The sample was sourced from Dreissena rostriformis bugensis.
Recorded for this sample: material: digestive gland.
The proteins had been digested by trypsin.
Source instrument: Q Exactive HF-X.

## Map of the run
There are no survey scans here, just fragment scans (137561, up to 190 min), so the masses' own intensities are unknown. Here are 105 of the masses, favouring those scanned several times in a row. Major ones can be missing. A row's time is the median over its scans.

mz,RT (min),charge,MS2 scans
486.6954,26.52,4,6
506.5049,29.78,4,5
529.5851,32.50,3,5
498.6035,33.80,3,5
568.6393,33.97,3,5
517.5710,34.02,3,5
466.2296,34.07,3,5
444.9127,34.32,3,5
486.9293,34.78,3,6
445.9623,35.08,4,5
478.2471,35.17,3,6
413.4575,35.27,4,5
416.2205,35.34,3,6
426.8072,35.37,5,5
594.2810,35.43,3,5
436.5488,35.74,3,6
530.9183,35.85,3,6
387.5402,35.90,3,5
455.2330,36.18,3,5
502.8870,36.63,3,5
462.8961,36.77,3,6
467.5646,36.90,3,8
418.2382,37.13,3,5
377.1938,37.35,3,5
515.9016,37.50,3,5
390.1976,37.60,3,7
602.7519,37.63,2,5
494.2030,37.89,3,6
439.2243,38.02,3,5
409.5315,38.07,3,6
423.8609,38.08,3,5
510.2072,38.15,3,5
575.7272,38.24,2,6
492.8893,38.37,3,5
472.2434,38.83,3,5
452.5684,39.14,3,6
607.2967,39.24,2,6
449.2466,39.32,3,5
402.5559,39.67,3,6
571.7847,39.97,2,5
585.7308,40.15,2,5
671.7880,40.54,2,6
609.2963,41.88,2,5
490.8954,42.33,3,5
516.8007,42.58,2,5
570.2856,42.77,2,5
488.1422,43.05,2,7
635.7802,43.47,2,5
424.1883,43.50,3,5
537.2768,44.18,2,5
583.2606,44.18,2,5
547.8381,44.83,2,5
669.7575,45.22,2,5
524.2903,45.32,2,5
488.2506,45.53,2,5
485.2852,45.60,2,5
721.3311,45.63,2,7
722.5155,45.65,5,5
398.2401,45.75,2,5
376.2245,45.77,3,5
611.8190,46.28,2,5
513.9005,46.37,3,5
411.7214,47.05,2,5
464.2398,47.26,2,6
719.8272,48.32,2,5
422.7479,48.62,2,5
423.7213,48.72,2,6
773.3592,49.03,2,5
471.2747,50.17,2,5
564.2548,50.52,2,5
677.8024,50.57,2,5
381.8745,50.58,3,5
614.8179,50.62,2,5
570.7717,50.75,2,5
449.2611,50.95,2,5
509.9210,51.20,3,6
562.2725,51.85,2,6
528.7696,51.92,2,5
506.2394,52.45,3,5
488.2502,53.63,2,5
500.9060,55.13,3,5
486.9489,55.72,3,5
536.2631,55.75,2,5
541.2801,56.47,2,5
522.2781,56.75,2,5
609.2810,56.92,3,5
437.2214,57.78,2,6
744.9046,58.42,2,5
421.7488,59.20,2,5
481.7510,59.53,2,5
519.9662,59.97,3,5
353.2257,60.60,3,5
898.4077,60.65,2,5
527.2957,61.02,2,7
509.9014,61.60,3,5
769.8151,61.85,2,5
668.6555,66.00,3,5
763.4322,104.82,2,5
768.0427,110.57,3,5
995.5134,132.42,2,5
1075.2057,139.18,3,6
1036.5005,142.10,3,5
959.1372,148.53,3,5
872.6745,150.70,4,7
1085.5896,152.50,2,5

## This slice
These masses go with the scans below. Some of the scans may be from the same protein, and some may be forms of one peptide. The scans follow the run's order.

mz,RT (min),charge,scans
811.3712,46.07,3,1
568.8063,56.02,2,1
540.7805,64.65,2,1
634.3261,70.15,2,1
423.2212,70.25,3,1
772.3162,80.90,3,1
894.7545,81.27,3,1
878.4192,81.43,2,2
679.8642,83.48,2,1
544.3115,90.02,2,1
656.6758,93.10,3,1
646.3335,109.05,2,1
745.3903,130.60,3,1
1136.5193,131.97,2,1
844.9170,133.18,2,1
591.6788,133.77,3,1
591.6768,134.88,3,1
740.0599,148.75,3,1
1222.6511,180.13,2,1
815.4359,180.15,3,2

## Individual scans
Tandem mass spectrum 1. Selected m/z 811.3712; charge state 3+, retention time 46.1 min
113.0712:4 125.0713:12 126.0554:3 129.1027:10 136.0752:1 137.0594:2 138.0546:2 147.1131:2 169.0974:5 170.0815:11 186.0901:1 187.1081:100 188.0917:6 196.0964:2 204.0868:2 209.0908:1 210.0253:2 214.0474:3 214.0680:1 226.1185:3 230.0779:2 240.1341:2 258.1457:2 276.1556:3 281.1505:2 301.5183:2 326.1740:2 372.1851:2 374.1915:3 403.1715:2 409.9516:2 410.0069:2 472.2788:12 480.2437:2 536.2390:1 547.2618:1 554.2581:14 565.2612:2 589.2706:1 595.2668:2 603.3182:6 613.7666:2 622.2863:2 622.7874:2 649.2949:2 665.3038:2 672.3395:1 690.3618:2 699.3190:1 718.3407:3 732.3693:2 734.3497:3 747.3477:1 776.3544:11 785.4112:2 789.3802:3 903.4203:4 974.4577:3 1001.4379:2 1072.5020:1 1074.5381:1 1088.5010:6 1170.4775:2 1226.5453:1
Ion assignments: 113.0712 b(2)-H2O++; 129.1027 y(1)-H2O; 147.1131 y(1); 226.1185 b(2)-NH3; 258.1457 y(2)-H2O; 276.1556 y(2); 372.1851 b(3); 472.2788 y(4); 536.2390 y(10)-NH3++; 565.2612 b(10)++; 603.3182 y(5); 613.7666 b(11)-H2O++; 718.3407 y(6); 785.4112 b(7); 789.3802 y(7); 903.4203 y(8); 974.4577 y(9); 1088.5010 y(10); 1226.5453 b(11)-H2O
Match: NKEKGEVDNDN(+0.98)VNANADMPVEK isolated at M+1
Est. probability: 0.45
Lower-ranked matches: NKEKGEVDNDNVNANADMPVEK isolated at M+2 (prob. 0.20); NKEKGEVDNDNVN(+0.98)ANADMPVEK isolated at M+1 (prob. 0.15); NKEKGEVDN(+0.98)DNVNANADMPVEK isolated at M+1 (prob. 0.05)

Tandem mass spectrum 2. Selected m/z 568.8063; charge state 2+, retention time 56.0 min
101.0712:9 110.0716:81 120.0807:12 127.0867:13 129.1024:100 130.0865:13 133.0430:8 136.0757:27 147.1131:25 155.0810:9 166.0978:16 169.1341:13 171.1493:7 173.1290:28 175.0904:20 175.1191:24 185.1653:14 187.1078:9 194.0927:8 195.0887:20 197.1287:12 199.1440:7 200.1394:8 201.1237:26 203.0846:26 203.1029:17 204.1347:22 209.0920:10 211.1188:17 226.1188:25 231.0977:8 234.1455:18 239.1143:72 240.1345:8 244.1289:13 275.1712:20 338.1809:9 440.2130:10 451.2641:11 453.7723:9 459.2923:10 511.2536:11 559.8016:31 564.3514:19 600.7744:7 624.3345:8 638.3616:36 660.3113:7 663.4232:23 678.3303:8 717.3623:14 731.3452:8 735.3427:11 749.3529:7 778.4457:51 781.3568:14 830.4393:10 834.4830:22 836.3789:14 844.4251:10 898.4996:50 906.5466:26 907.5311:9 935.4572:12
Ion assignments: 110.0716 immonium H; 129.1024 y(1)-H2O; 130.0865 y(1)-NH3; 147.1131 y(1); 187.1078 y(2)-NH3; 204.1347 y(2); 211.1188 a(2); 239.1143 b(2); 275.1712 y(3); 440.2130 int. PNLD; 459.2923 y(5); 511.2536 int. PNLDA; 559.8016 precursor-H2O++; 624.3345 int. PNLDAL; 660.3113 b(6)-H2O; 731.3452 b(7)-H2O; 749.3529 b(7); 844.4251 b(8)-H2O; 898.4996 y(9)
Match: HTPNLDALAGK
Est. probability: 0.99

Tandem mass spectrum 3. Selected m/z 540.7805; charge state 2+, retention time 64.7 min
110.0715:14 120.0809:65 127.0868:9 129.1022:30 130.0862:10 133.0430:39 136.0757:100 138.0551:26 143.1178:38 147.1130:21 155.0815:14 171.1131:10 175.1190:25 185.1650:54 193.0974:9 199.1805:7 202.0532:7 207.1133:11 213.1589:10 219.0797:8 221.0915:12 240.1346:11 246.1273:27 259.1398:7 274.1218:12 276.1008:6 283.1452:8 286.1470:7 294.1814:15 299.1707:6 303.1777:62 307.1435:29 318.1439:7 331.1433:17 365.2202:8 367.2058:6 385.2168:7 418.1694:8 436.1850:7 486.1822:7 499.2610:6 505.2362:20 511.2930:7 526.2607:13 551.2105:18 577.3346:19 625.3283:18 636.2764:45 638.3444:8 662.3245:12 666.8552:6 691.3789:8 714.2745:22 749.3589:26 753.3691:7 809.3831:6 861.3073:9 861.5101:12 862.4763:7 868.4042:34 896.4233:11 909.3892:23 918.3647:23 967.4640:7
Ion assignments: 120.0809 immonium F; 129.1022 y(1)-H2O; 130.0862 y(1)-NH3; 147.1130 y(1); 185.1650 a(2); 213.1589 b(2); 294.1814 y(2); 365.2202 y(3); 526.2607 b(5)-H2O; 638.3444 y(6); 753.3691 y(7); 868.4042 y(8); 967.4640 y(9)
Match: LVDDTTAAFK
Est. probability: 0.99

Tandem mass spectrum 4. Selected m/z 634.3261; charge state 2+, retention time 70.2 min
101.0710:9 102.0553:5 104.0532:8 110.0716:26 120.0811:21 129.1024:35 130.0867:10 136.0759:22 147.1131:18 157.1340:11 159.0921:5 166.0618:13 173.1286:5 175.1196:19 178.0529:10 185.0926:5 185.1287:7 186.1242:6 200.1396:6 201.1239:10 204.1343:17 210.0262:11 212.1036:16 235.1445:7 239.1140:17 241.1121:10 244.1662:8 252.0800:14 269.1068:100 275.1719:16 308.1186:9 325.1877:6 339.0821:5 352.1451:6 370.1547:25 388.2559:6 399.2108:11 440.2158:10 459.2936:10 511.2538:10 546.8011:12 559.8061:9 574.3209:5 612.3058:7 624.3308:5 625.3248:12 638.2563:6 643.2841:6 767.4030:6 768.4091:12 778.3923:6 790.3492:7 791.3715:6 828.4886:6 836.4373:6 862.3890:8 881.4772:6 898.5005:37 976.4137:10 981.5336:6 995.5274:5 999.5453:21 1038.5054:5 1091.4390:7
Relative to scan 2, the neutral mass is about 131.04 Da heavier. Recurring here: scan 2's y(1), y(2), y(3), y(5) and y(9). Shifted by that mass: that scan's b(2) to 370.1547 (b(3) here).
Ion assignments: 104.0532 immonium M; 110.0716 immonium H; 129.1024 y(1)-H2O; 130.0867 y(1)-NH3; 147.1131 y(1); 157.1340 int. AL-CO; 185.1287 int. AL; 186.1242 y(2)-H2O; 204.1343 y(2); 212.1036 int. PN; 239.1140 int. HT; 241.1121 a(2); 269.1068 b(2); 275.1719 y(3); 325.1877 int. PNL; 352.1451 b(3)-H2O; 370.1547 b(3); 388.2559 y(4); 440.2158 int. PNLD; 459.2936 y(5); 511.2538 int. PNLDA; 559.8061 y(11)-H2O++; 574.3209 y(6); 625.3248 precursor-H2O++; 862.3890 b(8)-H2O; 881.4772 y(9)-NH3; 898.5005 y(9); 981.5336 y(10)-H2O; 999.5453 y(10)
Match: MHTPNLDALAGK
Est. probability: 0.99

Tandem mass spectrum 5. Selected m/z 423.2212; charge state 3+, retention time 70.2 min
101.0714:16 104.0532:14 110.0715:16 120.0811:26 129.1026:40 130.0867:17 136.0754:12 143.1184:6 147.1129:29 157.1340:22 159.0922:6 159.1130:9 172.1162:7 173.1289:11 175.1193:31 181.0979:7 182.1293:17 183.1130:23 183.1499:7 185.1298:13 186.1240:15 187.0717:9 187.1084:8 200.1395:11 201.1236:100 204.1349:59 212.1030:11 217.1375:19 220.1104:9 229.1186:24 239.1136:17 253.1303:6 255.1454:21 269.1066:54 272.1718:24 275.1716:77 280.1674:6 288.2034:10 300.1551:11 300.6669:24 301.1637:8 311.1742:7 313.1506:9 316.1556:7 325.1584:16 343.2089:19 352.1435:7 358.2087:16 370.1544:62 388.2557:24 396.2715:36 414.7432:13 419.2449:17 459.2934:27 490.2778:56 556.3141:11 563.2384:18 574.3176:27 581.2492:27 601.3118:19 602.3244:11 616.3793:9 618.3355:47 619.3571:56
Same neutral mass as scan 4, at another charge and at about the same time. Shared peaks include that scan's b(2), b(3), y(1), y(2), y(3), y(4), y(5) and y(6).
Ion assignments: 104.0532 immonium M; 110.0715 immonium H; 129.1026 y(1)-H2O; 130.0867 y(1)-NH3; 147.1129 y(1); 186.1240 y(2)-H2O; 187.1084 y(2)-NH3; 204.1349 y(2); 269.1066 b(2); 275.1716 y(3); 300.1551 int. LDA; 313.1506 int. TPN; 352.1435 b(3)-H2O; 370.1544 b(3); 388.2557 y(4); 459.2934 y(5); 556.3141 y(6)-H2O; 563.2384 b(5)-H2O; 574.3176 y(6); 581.2492 b(5)
Match: MHTPNLDALAGK
Est. probability: 0.99

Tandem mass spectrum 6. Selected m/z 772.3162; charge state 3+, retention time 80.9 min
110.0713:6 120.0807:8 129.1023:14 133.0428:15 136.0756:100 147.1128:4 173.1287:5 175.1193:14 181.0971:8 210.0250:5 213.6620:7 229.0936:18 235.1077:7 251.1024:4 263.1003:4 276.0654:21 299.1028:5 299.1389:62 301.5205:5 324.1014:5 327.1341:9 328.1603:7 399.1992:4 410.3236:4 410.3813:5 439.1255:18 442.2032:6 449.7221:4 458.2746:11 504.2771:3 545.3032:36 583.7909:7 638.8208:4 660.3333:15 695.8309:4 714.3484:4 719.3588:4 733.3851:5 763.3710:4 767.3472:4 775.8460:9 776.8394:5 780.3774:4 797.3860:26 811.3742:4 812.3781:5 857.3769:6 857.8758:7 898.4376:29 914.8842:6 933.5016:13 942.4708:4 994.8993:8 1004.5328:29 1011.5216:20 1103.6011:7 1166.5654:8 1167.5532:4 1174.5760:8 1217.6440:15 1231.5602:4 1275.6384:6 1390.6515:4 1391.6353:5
Ion assignments: 110.0713 immonium H; 133.0428 immonium C(cam); 136.0756 immonium Y; 175.1193 y(1); 276.0654 int. C(+57.02)D; 299.1389 a(2); 324.1014 int. YC(+57.02); 327.1341 b(2); 399.1992 y(7)++; 439.1255 int. YC(+57.02)D; 449.7221 y(8)++; 458.2746 y(4); 545.3032 y(5); 660.3333 y(6); 695.8309 y(12)++; 767.3472 y(13)-NH3++; 775.8460 y(13)++; 780.3774 y(7)-NH3; 797.3860 y(7); 857.3769 y(14)++; 857.8758 y(14)++ 13C; 898.4376 y(8); 914.8842 y(15)++; 994.8993 y(16)++; 1011.5216 y(9); 1174.5760 y(10); 1275.6384 y(11); 1390.6515 y(12)
Match: YYC(+57.02)DYC(+57.02)DTYLTHDSPSVR
Est. probability: 0.99

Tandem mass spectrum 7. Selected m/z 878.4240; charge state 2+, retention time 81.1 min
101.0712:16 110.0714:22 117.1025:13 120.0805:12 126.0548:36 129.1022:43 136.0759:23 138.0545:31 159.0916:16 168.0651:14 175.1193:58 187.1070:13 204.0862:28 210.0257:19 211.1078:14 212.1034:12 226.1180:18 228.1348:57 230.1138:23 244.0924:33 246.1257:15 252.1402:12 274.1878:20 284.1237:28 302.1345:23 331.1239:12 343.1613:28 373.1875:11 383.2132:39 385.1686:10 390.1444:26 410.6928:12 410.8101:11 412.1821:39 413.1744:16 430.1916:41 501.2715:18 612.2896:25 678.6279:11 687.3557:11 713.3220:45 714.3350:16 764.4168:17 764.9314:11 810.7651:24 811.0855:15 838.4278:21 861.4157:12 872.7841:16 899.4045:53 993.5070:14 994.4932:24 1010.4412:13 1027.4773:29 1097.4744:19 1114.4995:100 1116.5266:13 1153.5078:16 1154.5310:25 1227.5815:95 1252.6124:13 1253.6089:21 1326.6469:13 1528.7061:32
Ion assignments: 101.0712 immonium Q; 110.0714 immonium H; 159.0916 immonium W; 175.1193 y(1); 187.1070 int. SV; 211.1078 b(2)-NH3; 228.1348 b(2); 244.0924 int. QD; 284.1237 int. DSV-H2O; 302.1345 int. DSV; 331.1239 int. QDS; 343.1613 b(3); 383.2132 y(3); 412.1821 b(4)-H2O; 413.1744 b(4)-NH3; 430.1916 b(4); 612.2896 y(5); 713.3220 y(6); 899.4045 y(7); 1010.4412 y(8)-NH3; 1027.4773 y(8); 1097.4744 y(9)-NH3; 1114.4995 y(9); 1227.5815 y(10); 1326.6469 y(11); 1528.7061 y(13)
Match: VQDSVLSQWTNDAHR
Est. probability: 0.99

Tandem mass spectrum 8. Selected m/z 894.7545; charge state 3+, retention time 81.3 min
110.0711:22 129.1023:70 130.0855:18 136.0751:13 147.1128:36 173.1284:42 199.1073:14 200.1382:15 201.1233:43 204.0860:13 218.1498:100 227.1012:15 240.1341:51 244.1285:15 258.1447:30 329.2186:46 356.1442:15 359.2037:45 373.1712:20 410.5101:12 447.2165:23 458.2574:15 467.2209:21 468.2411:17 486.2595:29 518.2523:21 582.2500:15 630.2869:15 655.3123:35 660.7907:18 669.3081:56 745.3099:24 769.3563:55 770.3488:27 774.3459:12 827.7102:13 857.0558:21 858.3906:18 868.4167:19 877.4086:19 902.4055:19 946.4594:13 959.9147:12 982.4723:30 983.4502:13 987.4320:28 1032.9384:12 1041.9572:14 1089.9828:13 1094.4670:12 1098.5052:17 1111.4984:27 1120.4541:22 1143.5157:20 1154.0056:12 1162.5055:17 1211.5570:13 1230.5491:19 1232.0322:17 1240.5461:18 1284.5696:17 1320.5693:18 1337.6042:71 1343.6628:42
Ion assignments: 110.0711 immonium H; 129.1023 y(1)-H2O; 130.0855 y(1)-NH3; 136.0751 immonium Y; 147.1128 y(1); 173.1284 a(2); 200.1382 y(2)-H2O; 201.1233 b(2); 218.1498 y(2); 240.1341 b(3)-H2O; 244.1285 int. SGV; 258.1447 b(3); 356.1442 int. PEE; 373.1712 int. SGVE; 458.2574 a(5); 468.2411 b(5)-H2O; 486.2595 b(5); 660.7907 y(12)-H2O++; 770.3488 y(7); 827.7102 y(22)+++; 983.4502 y(9); 1032.9384 y(18)-H2O++; 1041.9572 y(18)++; 1089.9828 y(19)-NH3++; 1094.4670 y(10)-H2O; 1098.5052 y(19)++; 1154.0056 y(20)-H2O++; 1232.0322 y(22)-H2O++; 1284.5696 y(23)++; 1320.5693 y(12)-H2O; 1343.6628 b(12)
Match: LSGVELYDHTLDPEENVNHADDAK isolated at M+1
Est. probability: 0.90

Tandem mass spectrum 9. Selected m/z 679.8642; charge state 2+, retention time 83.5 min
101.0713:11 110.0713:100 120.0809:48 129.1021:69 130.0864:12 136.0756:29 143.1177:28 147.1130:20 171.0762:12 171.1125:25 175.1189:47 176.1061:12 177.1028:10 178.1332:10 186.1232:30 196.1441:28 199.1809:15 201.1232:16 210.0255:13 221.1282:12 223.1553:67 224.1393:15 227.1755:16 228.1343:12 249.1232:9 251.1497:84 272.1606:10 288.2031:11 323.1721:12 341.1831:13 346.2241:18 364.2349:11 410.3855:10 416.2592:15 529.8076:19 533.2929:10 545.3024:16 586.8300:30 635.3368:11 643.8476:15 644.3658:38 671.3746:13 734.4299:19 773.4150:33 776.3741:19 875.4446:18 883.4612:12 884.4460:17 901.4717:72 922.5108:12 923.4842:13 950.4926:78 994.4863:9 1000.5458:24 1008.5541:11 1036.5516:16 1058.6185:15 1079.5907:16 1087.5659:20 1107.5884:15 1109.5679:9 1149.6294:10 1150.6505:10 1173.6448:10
Ion assignments: 101.0713 immonium Q; 143.1177 a(2); 171.1125 b(2); 175.1189 y(1); 272.1606 b(3); 288.2031 y(2); 341.1831 b(4)-H2O; 416.2592 y(3); 545.3024 y(4); 644.3658 y(5); 773.4150 y(6); 883.4612 y(7)-H2O; 884.4460 y(7)-NH3; 901.4717 y(7); 1000.5458 y(8); 1087.5659 y(9)
Match: GLTSVQEVEQLR
Est. probability: 0.99

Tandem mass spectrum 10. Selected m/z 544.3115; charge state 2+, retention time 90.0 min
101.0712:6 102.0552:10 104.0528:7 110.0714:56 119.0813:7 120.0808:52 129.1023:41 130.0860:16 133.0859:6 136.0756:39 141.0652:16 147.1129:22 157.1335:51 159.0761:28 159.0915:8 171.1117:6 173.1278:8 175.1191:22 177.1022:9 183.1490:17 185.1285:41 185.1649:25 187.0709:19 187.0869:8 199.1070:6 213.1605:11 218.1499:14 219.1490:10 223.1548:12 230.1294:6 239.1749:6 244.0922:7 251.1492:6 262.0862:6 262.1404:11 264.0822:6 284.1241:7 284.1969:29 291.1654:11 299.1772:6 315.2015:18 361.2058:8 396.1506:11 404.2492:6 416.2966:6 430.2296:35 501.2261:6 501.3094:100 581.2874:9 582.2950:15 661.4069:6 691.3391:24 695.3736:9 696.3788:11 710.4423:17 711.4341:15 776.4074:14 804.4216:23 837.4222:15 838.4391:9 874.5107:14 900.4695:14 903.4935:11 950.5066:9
Ion assignments: 120.0808 immonium F; 129.1023 y(1)-H2O; 130.0860 y(1)-NH3; 147.1129 y(1); 157.1335 a(2); 185.1285 b(2); 218.1499 y(2); 284.1241 int. PDA; 284.1969 b(3); 430.2296 y(4); 691.3391 y(6); 804.4216 y(7); 903.4935 y(8)
Match: AIVLFNPDAK
Est. probability: 0.90

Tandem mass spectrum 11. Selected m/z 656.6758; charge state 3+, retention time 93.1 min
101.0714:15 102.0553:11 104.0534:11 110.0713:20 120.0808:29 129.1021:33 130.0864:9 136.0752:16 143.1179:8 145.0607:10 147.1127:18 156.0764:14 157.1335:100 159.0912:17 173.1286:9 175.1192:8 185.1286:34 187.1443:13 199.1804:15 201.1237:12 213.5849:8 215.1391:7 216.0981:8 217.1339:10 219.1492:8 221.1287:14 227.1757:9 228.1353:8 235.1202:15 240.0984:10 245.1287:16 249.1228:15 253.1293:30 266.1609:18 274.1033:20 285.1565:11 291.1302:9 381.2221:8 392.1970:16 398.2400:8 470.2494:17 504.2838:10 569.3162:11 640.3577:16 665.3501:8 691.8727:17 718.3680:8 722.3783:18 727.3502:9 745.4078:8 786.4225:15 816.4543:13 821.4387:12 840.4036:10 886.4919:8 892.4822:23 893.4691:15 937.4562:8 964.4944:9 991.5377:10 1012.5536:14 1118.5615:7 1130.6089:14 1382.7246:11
Ion assignments: 101.0714 immonium Q; 102.0553 immonium E; 110.0713 immonium H; 120.0808 immonium F; 156.0764 y(1); 157.1335 a(2); 185.1286 b(2); 228.1353 int. AVG; 235.1202 y(2)-H2O; 253.1293 y(2); 274.1033 int. SGE; 381.2221 y(3); 392.1970 int. PFF; 470.2494 int. GFHK; 665.3501 y(5); 691.8727 y(12)++; 722.3783 y(6); 821.4387 y(7); 840.4036 y(15)-NH3++; 892.4822 y(8); 991.5377 y(9); 1382.7246 y(12)
Match: AISGEQPFFVAVGFHKPH
Est. probability: 0.99

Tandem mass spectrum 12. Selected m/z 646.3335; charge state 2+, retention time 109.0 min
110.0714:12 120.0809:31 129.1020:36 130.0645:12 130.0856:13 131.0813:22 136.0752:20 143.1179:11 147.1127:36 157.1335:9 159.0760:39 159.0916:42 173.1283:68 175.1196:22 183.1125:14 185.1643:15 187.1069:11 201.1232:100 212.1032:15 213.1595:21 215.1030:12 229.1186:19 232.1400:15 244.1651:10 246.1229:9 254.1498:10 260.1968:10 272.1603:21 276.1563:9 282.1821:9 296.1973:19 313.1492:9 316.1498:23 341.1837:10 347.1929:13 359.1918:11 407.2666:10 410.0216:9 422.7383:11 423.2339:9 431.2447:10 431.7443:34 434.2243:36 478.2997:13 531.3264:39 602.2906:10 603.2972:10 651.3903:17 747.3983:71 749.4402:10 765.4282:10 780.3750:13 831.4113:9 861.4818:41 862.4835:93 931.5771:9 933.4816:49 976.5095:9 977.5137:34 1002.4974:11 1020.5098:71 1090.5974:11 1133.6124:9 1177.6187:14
Ion assignments: 131.0813 a(2); 159.0760 b(2); 159.0916 immonium W; 175.1196 y(1); 232.1400 y(2); 244.1651 a(3); 254.1498 b(3)-H2O; 272.1603 b(3); 316.1498 int. DSL; 341.1837 b(4)-H2O; 359.1918 b(4); 531.3264 y(5); 747.3983 y(7); 933.4816 y(8); 1002.4974 y(9)-H2O; 1020.5098 y(9)
Match: SALSWTDSLVGR
Est. probability: 0.99

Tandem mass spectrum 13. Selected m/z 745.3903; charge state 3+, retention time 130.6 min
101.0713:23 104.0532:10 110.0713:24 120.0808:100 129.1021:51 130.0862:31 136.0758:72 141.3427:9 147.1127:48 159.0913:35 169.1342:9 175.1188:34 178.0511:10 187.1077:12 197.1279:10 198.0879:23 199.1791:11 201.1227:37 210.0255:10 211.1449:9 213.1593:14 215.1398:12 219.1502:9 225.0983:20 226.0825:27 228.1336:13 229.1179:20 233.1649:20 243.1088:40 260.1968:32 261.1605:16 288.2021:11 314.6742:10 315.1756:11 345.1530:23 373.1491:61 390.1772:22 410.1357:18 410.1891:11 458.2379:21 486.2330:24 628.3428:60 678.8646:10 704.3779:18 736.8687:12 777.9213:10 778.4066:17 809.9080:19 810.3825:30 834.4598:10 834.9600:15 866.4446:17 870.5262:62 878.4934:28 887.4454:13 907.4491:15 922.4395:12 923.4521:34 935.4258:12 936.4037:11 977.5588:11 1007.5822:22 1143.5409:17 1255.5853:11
Ion assignments: 101.0713 a(1); 104.0532 immonium M; 110.0713 immonium H; 120.0808 immonium F; 129.1021 y(1)-H2O; 130.0862 y(1)-NH3; 147.1127 y(1); 187.1077 int. SV; 211.1449 int. PL; 213.1593 int. LV; 215.1398 y(4)-NH3++; 225.0983 b(2)-H2O; 226.0825 b(2)-NH3; 233.1649 int. FL-CO; 243.1088 b(2); 260.1968 y(2); 261.1605 int. FL; 373.1491 b(3)-NH3; 390.1772 b(3); 410.1357 int. FDM(+15.99); 486.2330 b(4)-NH3; 678.8646 y(12)++; 809.9080 y(14)++; 866.4446 y(15)++; 870.5262 y(8); 1007.5822 y(9)
Match: QNFLLFDM(+15.99)TTHPLVDSVIK
Est. probability: 0.99

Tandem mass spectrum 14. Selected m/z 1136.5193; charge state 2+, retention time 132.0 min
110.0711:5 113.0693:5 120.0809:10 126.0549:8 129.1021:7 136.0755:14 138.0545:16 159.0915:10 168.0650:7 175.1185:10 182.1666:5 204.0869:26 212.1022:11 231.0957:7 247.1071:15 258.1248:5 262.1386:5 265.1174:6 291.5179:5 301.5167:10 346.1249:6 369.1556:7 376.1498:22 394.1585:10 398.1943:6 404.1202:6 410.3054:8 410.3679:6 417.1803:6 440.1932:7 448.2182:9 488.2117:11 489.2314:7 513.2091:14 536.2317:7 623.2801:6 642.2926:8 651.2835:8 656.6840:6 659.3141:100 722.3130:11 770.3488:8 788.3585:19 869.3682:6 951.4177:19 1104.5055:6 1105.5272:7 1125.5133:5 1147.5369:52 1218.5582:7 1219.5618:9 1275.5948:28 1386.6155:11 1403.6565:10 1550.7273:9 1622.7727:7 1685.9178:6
Ion assignments: 120.0809 immonium F; 129.1021 y(1)-H2O; 136.0755 immonium Y; 159.0915 immonium W; 212.1022 int. PN; 231.0957 int. TE; 247.1071 b(2)-H2O; 258.1248 int. WA; 262.1386 y(2); 265.1174 b(2); 376.1498 b(3)-H2O; 394.1585 b(3); 448.2182 y(3); 488.2117 int. TEWA; 489.2314 int. PVYQ(+0.98); 513.2091 int. PNWD; 623.2801 a(5); 642.2926 y(5)-NH3; 651.2835 b(5); 659.3141 y(5); 722.3130 b(6); 770.3488 y(6)-H2O; 788.3585 y(6); 951.4177 y(7); 1147.5369 y(9); 1275.5948 y(11); 1386.6155 y(12)-NH3; 1403.6565 y(12); 1550.7273 y(13)
Match: YTEWAAFQGAPVYQ(+0.98)PNWDK
Est. probability: 0.99

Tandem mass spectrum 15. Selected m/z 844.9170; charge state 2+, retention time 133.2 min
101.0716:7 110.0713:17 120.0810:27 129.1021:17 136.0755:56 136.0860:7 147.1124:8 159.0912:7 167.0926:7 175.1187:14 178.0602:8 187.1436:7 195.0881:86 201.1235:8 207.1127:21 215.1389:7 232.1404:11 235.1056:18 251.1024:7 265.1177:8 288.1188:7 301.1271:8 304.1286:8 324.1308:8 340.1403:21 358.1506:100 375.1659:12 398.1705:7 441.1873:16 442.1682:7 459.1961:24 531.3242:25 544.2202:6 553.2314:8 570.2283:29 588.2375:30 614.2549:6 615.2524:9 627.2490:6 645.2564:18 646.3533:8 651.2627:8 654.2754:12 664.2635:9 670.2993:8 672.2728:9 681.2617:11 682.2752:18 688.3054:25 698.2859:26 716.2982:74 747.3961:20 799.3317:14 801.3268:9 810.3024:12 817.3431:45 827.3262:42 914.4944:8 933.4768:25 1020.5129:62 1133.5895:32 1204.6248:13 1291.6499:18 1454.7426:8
Relative to scan 12, the neutral mass is about 397.17 Da heavier. Recurring here: scan 12's y(1), y(2), y(5), y(7), y(8) and y(9).
Ion assignments: 136.0755 immonium Y; 159.0912 immonium W; 175.1187 y(1); 207.1127 a(2); 232.1404 y(2); 235.1056 b(2); 375.1659 int. SWT; 398.1705 b(3); 531.3242 y(5); 646.3533 y(6); 747.3961 y(7); 933.4768 y(8); 1020.5129 y(9); 1133.5895 y(10); 1204.6248 y(11); 1291.6499 y(12); 1454.7426 y(13)
Match: AYYSALSWTDSLVGR
Est. probability: 0.99

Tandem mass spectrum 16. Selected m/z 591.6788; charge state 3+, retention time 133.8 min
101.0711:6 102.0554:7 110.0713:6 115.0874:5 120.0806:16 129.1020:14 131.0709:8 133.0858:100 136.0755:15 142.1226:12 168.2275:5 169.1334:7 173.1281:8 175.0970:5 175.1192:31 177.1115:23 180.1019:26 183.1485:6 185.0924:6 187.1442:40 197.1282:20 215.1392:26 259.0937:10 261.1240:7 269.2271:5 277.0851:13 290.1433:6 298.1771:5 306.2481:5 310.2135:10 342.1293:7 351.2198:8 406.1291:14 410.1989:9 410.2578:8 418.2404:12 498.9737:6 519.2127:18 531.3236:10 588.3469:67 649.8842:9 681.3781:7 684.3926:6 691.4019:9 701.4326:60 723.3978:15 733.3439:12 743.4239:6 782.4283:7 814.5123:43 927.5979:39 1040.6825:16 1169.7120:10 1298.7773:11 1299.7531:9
Ion assignments: 102.0554 immonium E; 175.1192 y(1); 187.1442 a(2); 197.1282 b(2)-H2O; 215.1392 b(2); 259.0937 int. EE; 277.0851 int. M(+15.99)E; 290.1433 y(2); 310.2135 b(3)-H2O; 351.2198 y(6)++; 406.1291 int. M(+15.99)EE; 418.2404 y(3); 519.2127 int. LM(+15.99)EE; 531.3236 y(4); 588.3469 y(5); 649.8842 y(11)++; 691.4019 y(12)-CH4SO++; 701.4326 y(6); 723.3978 y(12)++; 733.3439 b(6); 782.4283 b(7)-CH4SO; 814.5123 y(7); 927.5979 y(8); 1040.6825 y(9); 1169.7120 y(10); 1298.7773 y(11)
Match: LTLM(+15.99)EEILLLGLKDR
Est. probability: 0.99

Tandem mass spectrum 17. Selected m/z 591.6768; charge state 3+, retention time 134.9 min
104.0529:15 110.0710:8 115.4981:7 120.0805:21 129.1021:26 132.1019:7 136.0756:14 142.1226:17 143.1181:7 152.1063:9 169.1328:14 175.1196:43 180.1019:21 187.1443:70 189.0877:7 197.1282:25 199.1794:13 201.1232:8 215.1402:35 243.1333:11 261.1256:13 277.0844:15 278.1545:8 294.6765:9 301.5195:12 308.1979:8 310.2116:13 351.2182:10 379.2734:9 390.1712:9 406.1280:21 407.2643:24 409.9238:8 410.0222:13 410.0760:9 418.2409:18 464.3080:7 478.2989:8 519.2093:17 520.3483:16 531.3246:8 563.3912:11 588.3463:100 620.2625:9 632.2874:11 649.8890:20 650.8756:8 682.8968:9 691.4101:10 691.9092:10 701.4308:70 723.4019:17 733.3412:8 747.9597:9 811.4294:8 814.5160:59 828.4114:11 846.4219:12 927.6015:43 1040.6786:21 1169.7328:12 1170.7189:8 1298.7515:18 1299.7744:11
Same precursor as scan 16. The peaks in common include scan 16's y(6)++, y(7), y(8), y(9), y(10), y(11), y(11)++ and y(12)++.
Ion assignments: 104.0529 immonium M; 175.1196 y(1); 187.1443 a(2); 197.1282 b(2)-H2O; 215.1402 b(2); 243.1333 int. EI; 261.1256 int. LM(+15.99); 277.0844 int. M(+15.99)E; 294.6765 y(5)++; 310.2116 b(3)-H2O; 351.2182 y(6)++; 390.1712 int. LM(+15.99)E; 406.1280 int. M(+15.99)EE; 418.2409 y(3); 464.3080 y(8)++; 519.2093 int. LM(+15.99)EE; 531.3246 y(4); 588.3463 y(5); 649.8890 y(11)++; 691.4101 y(12)-CH4SO++; 691.9092 y(12)-CH4SO++ 13C; 701.4308 y(6); 723.4019 y(12)++; 733.3412 b(6); 814.5160 y(7); 828.4114 b(7)-H2O; 846.4219 b(7); 927.6015 y(8); 1040.6786 y(9); 1169.7328 y(10); 1298.7515 y(11)
Match: LTLM(+15.99)EEILLLGLKDR
Est. probability: 0.99

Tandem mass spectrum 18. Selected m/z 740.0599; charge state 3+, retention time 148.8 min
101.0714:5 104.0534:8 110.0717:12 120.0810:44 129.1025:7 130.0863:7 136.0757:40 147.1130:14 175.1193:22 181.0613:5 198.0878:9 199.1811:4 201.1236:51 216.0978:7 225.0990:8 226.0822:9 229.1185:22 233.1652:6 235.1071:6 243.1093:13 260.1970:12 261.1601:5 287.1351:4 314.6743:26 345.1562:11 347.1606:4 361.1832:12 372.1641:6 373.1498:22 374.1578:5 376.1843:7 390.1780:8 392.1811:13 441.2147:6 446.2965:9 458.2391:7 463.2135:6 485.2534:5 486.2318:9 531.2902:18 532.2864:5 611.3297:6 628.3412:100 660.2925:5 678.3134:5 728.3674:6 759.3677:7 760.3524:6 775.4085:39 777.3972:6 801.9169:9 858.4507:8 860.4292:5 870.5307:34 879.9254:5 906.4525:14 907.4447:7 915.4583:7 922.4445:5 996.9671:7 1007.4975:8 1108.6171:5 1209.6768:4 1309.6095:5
Compared with scan 13, this peptide measures about 15.99 Da lighter. The peaks in common include that scan's b(2), b(3), y(1), y(2) and y(8). Shifted by that mass, divided by the ion's charge: that scan's y(14)++ to 801.9169, y(15)++ to 858.4507.
Ion assignments: 101.0714 a(1); 104.0534 immonium M; 110.0717 immonium H; 120.0810 immonium F; 129.1025 y(1)-H2O; 130.0863 y(1)-NH3; 147.1130 y(1); 225.0990 b(2)-H2O; 226.0822 b(2)-NH3; 243.1093 b(2); 260.1970 y(2); 372.1641 b(3)-H2O; 373.1498 b(3)-NH3; 376.1843 int. LFD; 390.1780 b(3); 446.2965 y(4); 485.2534 b(4)-H2O; 486.2318 b(4)-NH3; 801.9169 y(14)++; 858.4507 y(15)++; 860.4292 b(7)-H2O; 870.5307 y(8); 1209.6768 y(11)
Match: QNFLLFDMTTHPLVDSVIK
Est. probability: 0.99
Apparently also in the isolation window: DLYANTVLSGGTTM(+15.99)FPGIADR/3 at m/z 739.03, with 175.1193 y(1); 229.1185 b(2); 361.1832 y(3); 392.1811 b(3); 531.2902 y(5); 628.3412 y(6); 678.3134 b(6); 775.4085 y(7); 922.4445 y(8)

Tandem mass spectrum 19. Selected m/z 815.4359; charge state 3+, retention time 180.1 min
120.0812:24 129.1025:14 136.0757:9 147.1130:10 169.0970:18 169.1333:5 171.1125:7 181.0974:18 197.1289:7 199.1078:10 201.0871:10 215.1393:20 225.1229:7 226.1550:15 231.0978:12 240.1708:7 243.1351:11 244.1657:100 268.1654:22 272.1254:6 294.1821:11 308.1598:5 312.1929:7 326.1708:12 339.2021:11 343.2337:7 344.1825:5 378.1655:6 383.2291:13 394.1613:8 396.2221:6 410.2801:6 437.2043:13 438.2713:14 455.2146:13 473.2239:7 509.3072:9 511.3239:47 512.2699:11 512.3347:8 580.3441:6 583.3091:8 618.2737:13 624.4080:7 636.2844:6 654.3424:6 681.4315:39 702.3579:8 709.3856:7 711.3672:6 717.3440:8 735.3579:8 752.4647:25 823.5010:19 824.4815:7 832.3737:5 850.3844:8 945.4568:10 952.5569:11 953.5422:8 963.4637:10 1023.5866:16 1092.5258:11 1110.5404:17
Ion assignments: 120.0812 immonium F; 129.1025 y(1)-H2O; 136.0757 immonium Y; 147.1130 y(1); 169.0970 int. PA; 169.1333 int. VP-CO; 171.1125 int. GL; 181.0974 int. PT-H2O; 197.1289 int. VP; 199.1078 int. PT; 201.0871 int. AE; 215.1393 a(2); 225.1229 b(2)-H2O; 226.1550 y(2)-H2O; 231.0978 int. TE; 243.1351 b(2); 244.1657 y(2); 268.1654 int. GLP; 272.1254 int. AEA; 294.1821 int. PTL-H2O; 312.1929 int. PTL; 326.1708 b(3)-H2O; 339.2021 int. AGLP; 343.2337 y(3); 344.1825 b(3); 378.1655 int. YVD; 383.2291 int. PTLA; 394.1613 int. TEY; 455.2146 b(4)-H2O; 473.2239 b(4); 511.3239 y(5); 512.2699 int. PTLAE; 583.3091 int. PTLAEA; 618.2737 b(5)-H2O; 624.4080 y(6); 636.2844 b(5); 681.4315 y(7); 717.3440 b(6)-H2O; 735.3579 b(6); 752.4647 y(8); 823.5010 y(9); 832.3737 b(7)-H2O; 850.3844 b(7); 945.4568 b(8)-H2O; 952.5569 y(10); 963.4637 b(8); 1023.5866 y(11); 1092.5258 b(9)-H2O; 1110.5404 b(9)
Match: ELTEYVDLFPTLAEAAGLPAVPK
Est. probability: 0.99

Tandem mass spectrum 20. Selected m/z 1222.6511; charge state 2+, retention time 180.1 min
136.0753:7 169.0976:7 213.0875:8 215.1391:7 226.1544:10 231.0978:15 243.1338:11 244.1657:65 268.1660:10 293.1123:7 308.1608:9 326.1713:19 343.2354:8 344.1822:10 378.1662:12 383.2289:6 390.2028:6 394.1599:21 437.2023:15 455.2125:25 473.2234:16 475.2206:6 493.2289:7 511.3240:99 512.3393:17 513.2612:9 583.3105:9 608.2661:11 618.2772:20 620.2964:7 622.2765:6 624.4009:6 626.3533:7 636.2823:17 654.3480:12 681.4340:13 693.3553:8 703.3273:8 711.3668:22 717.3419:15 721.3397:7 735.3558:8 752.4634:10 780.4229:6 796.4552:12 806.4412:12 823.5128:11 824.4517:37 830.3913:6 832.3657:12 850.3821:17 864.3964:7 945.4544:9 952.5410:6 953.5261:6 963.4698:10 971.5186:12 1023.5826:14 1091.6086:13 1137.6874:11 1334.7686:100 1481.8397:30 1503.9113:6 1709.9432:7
Same neutral mass as scan 19, in a different charge state and at about the same time. The peaks in common include scan 19's y(3), y(5), y(6), y(7), y(8), y(9), y(10) and y(11).
Ion assignments: 136.0753 immonium Y; 169.0976 int. PA; 213.0875 int. TE-H2O; 215.1391 a(2); 226.1544 y(2)-H2O; 231.0978 int. TE; 243.1338 b(2); 244.1657 y(2); 268.1660 int. GLP; 293.1123 int. EY; 326.1713 b(3)-H2O; 343.2354 y(3); 344.1822 b(3); 378.1662 int. YVD; 383.2289 int. PTLA; 394.1599 int. TEY; 455.2125 b(4)-H2O; 473.2234 b(4); 493.2289 int. TEYV; 511.3240 y(5); 583.3105 int. PTLAEA; 618.2772 b(5)-H2O; 624.4009 y(6); 636.2823 b(5); 681.4340 y(7); 717.3419 b(6)-H2O; 735.3558 b(6); 752.4634 y(8); 823.5128 y(9); 832.3657 b(7)-H2O; 850.3821 b(7); 945.4544 b(8)-H2O; 952.5410 y(10); 963.4698 b(8); 1023.5826 y(11); 1334.7686 y(14); 1481.8397 y(15); 1709.9432 y(17)
Match: ELTEYVDLFPTLAEAAGLPAVPK
Est. probability: 0.99

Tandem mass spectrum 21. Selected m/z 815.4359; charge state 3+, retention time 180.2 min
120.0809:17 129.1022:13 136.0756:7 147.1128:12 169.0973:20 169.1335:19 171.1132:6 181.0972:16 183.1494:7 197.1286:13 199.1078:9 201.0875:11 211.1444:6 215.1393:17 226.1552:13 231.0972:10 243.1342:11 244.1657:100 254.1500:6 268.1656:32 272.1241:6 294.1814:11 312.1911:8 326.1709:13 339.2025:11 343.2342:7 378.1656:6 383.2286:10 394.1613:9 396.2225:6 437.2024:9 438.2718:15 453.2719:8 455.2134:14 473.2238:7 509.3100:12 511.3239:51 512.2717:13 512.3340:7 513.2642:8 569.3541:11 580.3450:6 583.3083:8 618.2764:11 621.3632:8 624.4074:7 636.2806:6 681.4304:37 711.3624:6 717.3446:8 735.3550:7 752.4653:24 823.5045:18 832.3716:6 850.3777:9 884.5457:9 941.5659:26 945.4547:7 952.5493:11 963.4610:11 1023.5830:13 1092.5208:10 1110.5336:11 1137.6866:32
The same precursor as scan 19 and at about the same time. Shared peaks include that scan's y(3), y(5), y(6), y(7), y(8), y(9), y(10) and y(11).
Ion assignments: 120.0809 immonium F; 129.1022 y(1)-H2O; 136.0756 immonium Y; 147.1128 y(1); 169.0973 int. PA; 169.1335 int. VP-CO; 171.1132 int. GL; 181.0972 int. PT-H2O; 183.1494 int. LP-CO; 197.1286 int. VP; 199.1078 int. PT; 201.0875 int. AE; 211.1444 int. LP; 215.1393 a(2); 226.1552 y(2)-H2O; 231.0972 int. TE; 243.1342 b(2); 244.1657 y(2); 268.1656 int. GLP; 272.1241 int. AEA; 294.1814 int. PTL-H2O; 312.1911 int. PTL; 326.1709 b(3)-H2O; 339.2025 int. AGLP; 343.2342 y(3); 378.1656 int. YVD; 383.2286 int. PTLA; 394.1613 int. TEY; 455.2134 b(4)-H2O; 473.2238 b(4); 511.3239 y(5); 512.2717 int. PTLAE; 583.3083 int. PTLAEA; 618.2764 b(5)-H2O; 624.4074 y(6); 681.4304 y(7); 717.3446 b(6)-H2O; 735.3550 b(6); 752.4653 y(8); 823.5045 y(9); 832.3716 b(7)-H2O; 850.3777 b(7); 945.4547 b(8)-H2O; 952.5493 y(10); 963.4610 b(8); 1023.5830 y(11); 1092.5208 b(9)-H2O; 1110.5336 b(9)
Match: ELTEYVDLFPTLAEAAGLPAVPK
Est. probability: 0.99

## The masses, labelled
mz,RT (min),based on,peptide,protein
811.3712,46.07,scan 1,NKEKGEVDNDN(+0.98)VNANADMPVEK isolated at M+1 (uncertain),Retinoic acid receptor RXR (A0A9D4FGU1)
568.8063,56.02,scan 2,HTPNLDALAGK,Sulfatase N-terminal domain-containing protein (A0A9D4KDY8)
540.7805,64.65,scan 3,LVDDTTAAFK,U1 small nuclear ribonucleoprotein C (A0A9D4MJZ7)
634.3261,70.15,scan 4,MHTPNLDALAGK,Sulfatase N-terminal domain-containing protein (A0A9D4KDY8)
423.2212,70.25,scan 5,MHTPNLDALAGK,Sulfatase N-terminal domain-containing protein (A0A9D4KDY8)
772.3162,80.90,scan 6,YYC(+57.02)DYC(+57.02)DTYLTHDSPSVR,U1 small nuclear ribonucleoprotein C (A0A9D4MJZ7)
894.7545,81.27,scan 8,LSGVELYDHTLDPEENVNHADDAK isolated at M+1,Sulfatase N-terminal domain-containing protein (A0A9D4KDY8)
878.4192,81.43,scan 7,VQDSVLSQWTNDAHR,Golgi phosphoprotein 3 (A0A9D4KPG8)
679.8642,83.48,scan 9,GLTSVQEVEQLR,Retinoic acid receptor RXR (A0A9D4FGU1)
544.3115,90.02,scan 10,AIVLFNPDAK,Retinoic acid receptor RXR (A0A9D4FGU1)
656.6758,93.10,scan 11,AISGEQPFFVAVGFHKPH,Sulfatase N-terminal domain-containing protein (A0A9D4KDY8)
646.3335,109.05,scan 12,SALSWTDSLVGR,Sulfatase N-terminal domain-containing protein (A0A9D4KDY8)
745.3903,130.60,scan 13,QNFLLFDM(+15.99)TTHPLVDSVIK,Golgi phosphoprotein 3 (A0A9D4KPG8)
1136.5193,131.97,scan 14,YTEWAAFQGAPVYQ(+0.98)PNWDK,Sulfatase N-terminal domain-containing protein (A0A9D4KDY8)
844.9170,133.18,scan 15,AYYSALSWTDSLVGR,Sulfatase N-terminal domain-containing protein (A0A9D4KDY8)
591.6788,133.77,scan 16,LTLM(+15.99)EEILLLGLKDR,Golgi phosphoprotein 3 (A0A9D4KPG8)
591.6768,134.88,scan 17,LTLM(+15.99)EEILLLGLKDR,Golgi phosphoprotein 3 (A0A9D4KPG8)
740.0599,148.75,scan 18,QNFLLFDMTTHPLVDSVIK,Golgi phosphoprotein 3 (A0A9D4KPG8)
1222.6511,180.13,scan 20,ELTEYVDLFPTLAEAAGLPAVPK,Sulfatase N-terminal domain-containing protein (A0A9D4KDY8)
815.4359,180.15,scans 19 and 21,ELTEYVDLFPTLAEAAGLPAVPK,Sulfatase N-terminal domain-containing protein (A0A9D4KDY8)

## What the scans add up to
- Scans 1, 9 and 10: 3 peptides of Retinoic acid receptor RXR (DPMN_152224, A0A9D4FGU1, Dreissena polymorpha). These scans cover residues 199-220 and 350-371 of its 440 residues.
- Scans 2, 4, 5, 8, 11, 12, 14, 15, 19, 20 and 21: 8 peptides of Sulfatase N-terminal domain-containing protein (DPMN_111263, A0A9D4KDY8, Dreissena polymorpha). These scans cover residues 21-32, 164-181, 250-264, 326-348 and 403-445 of its 465 residues.
- Scans 3 and 6: 2 peptides of U1 small nuclear ribonucleoprotein C (DPMN_001532, A0A9D4MJZ7, Dreissena polymorpha). These scans cover residues 4-21 and 49-58 of its 138 residues.
- Scans 7, 13, 16, 17 and 18: 3 peptides of Golgi phosphoprotein 3 (DPMN_116458, A0A9D4KPG8, Dreissena polymorpha). These scans cover residues 50-64, 182-200 and 207-221 of its 288 residues.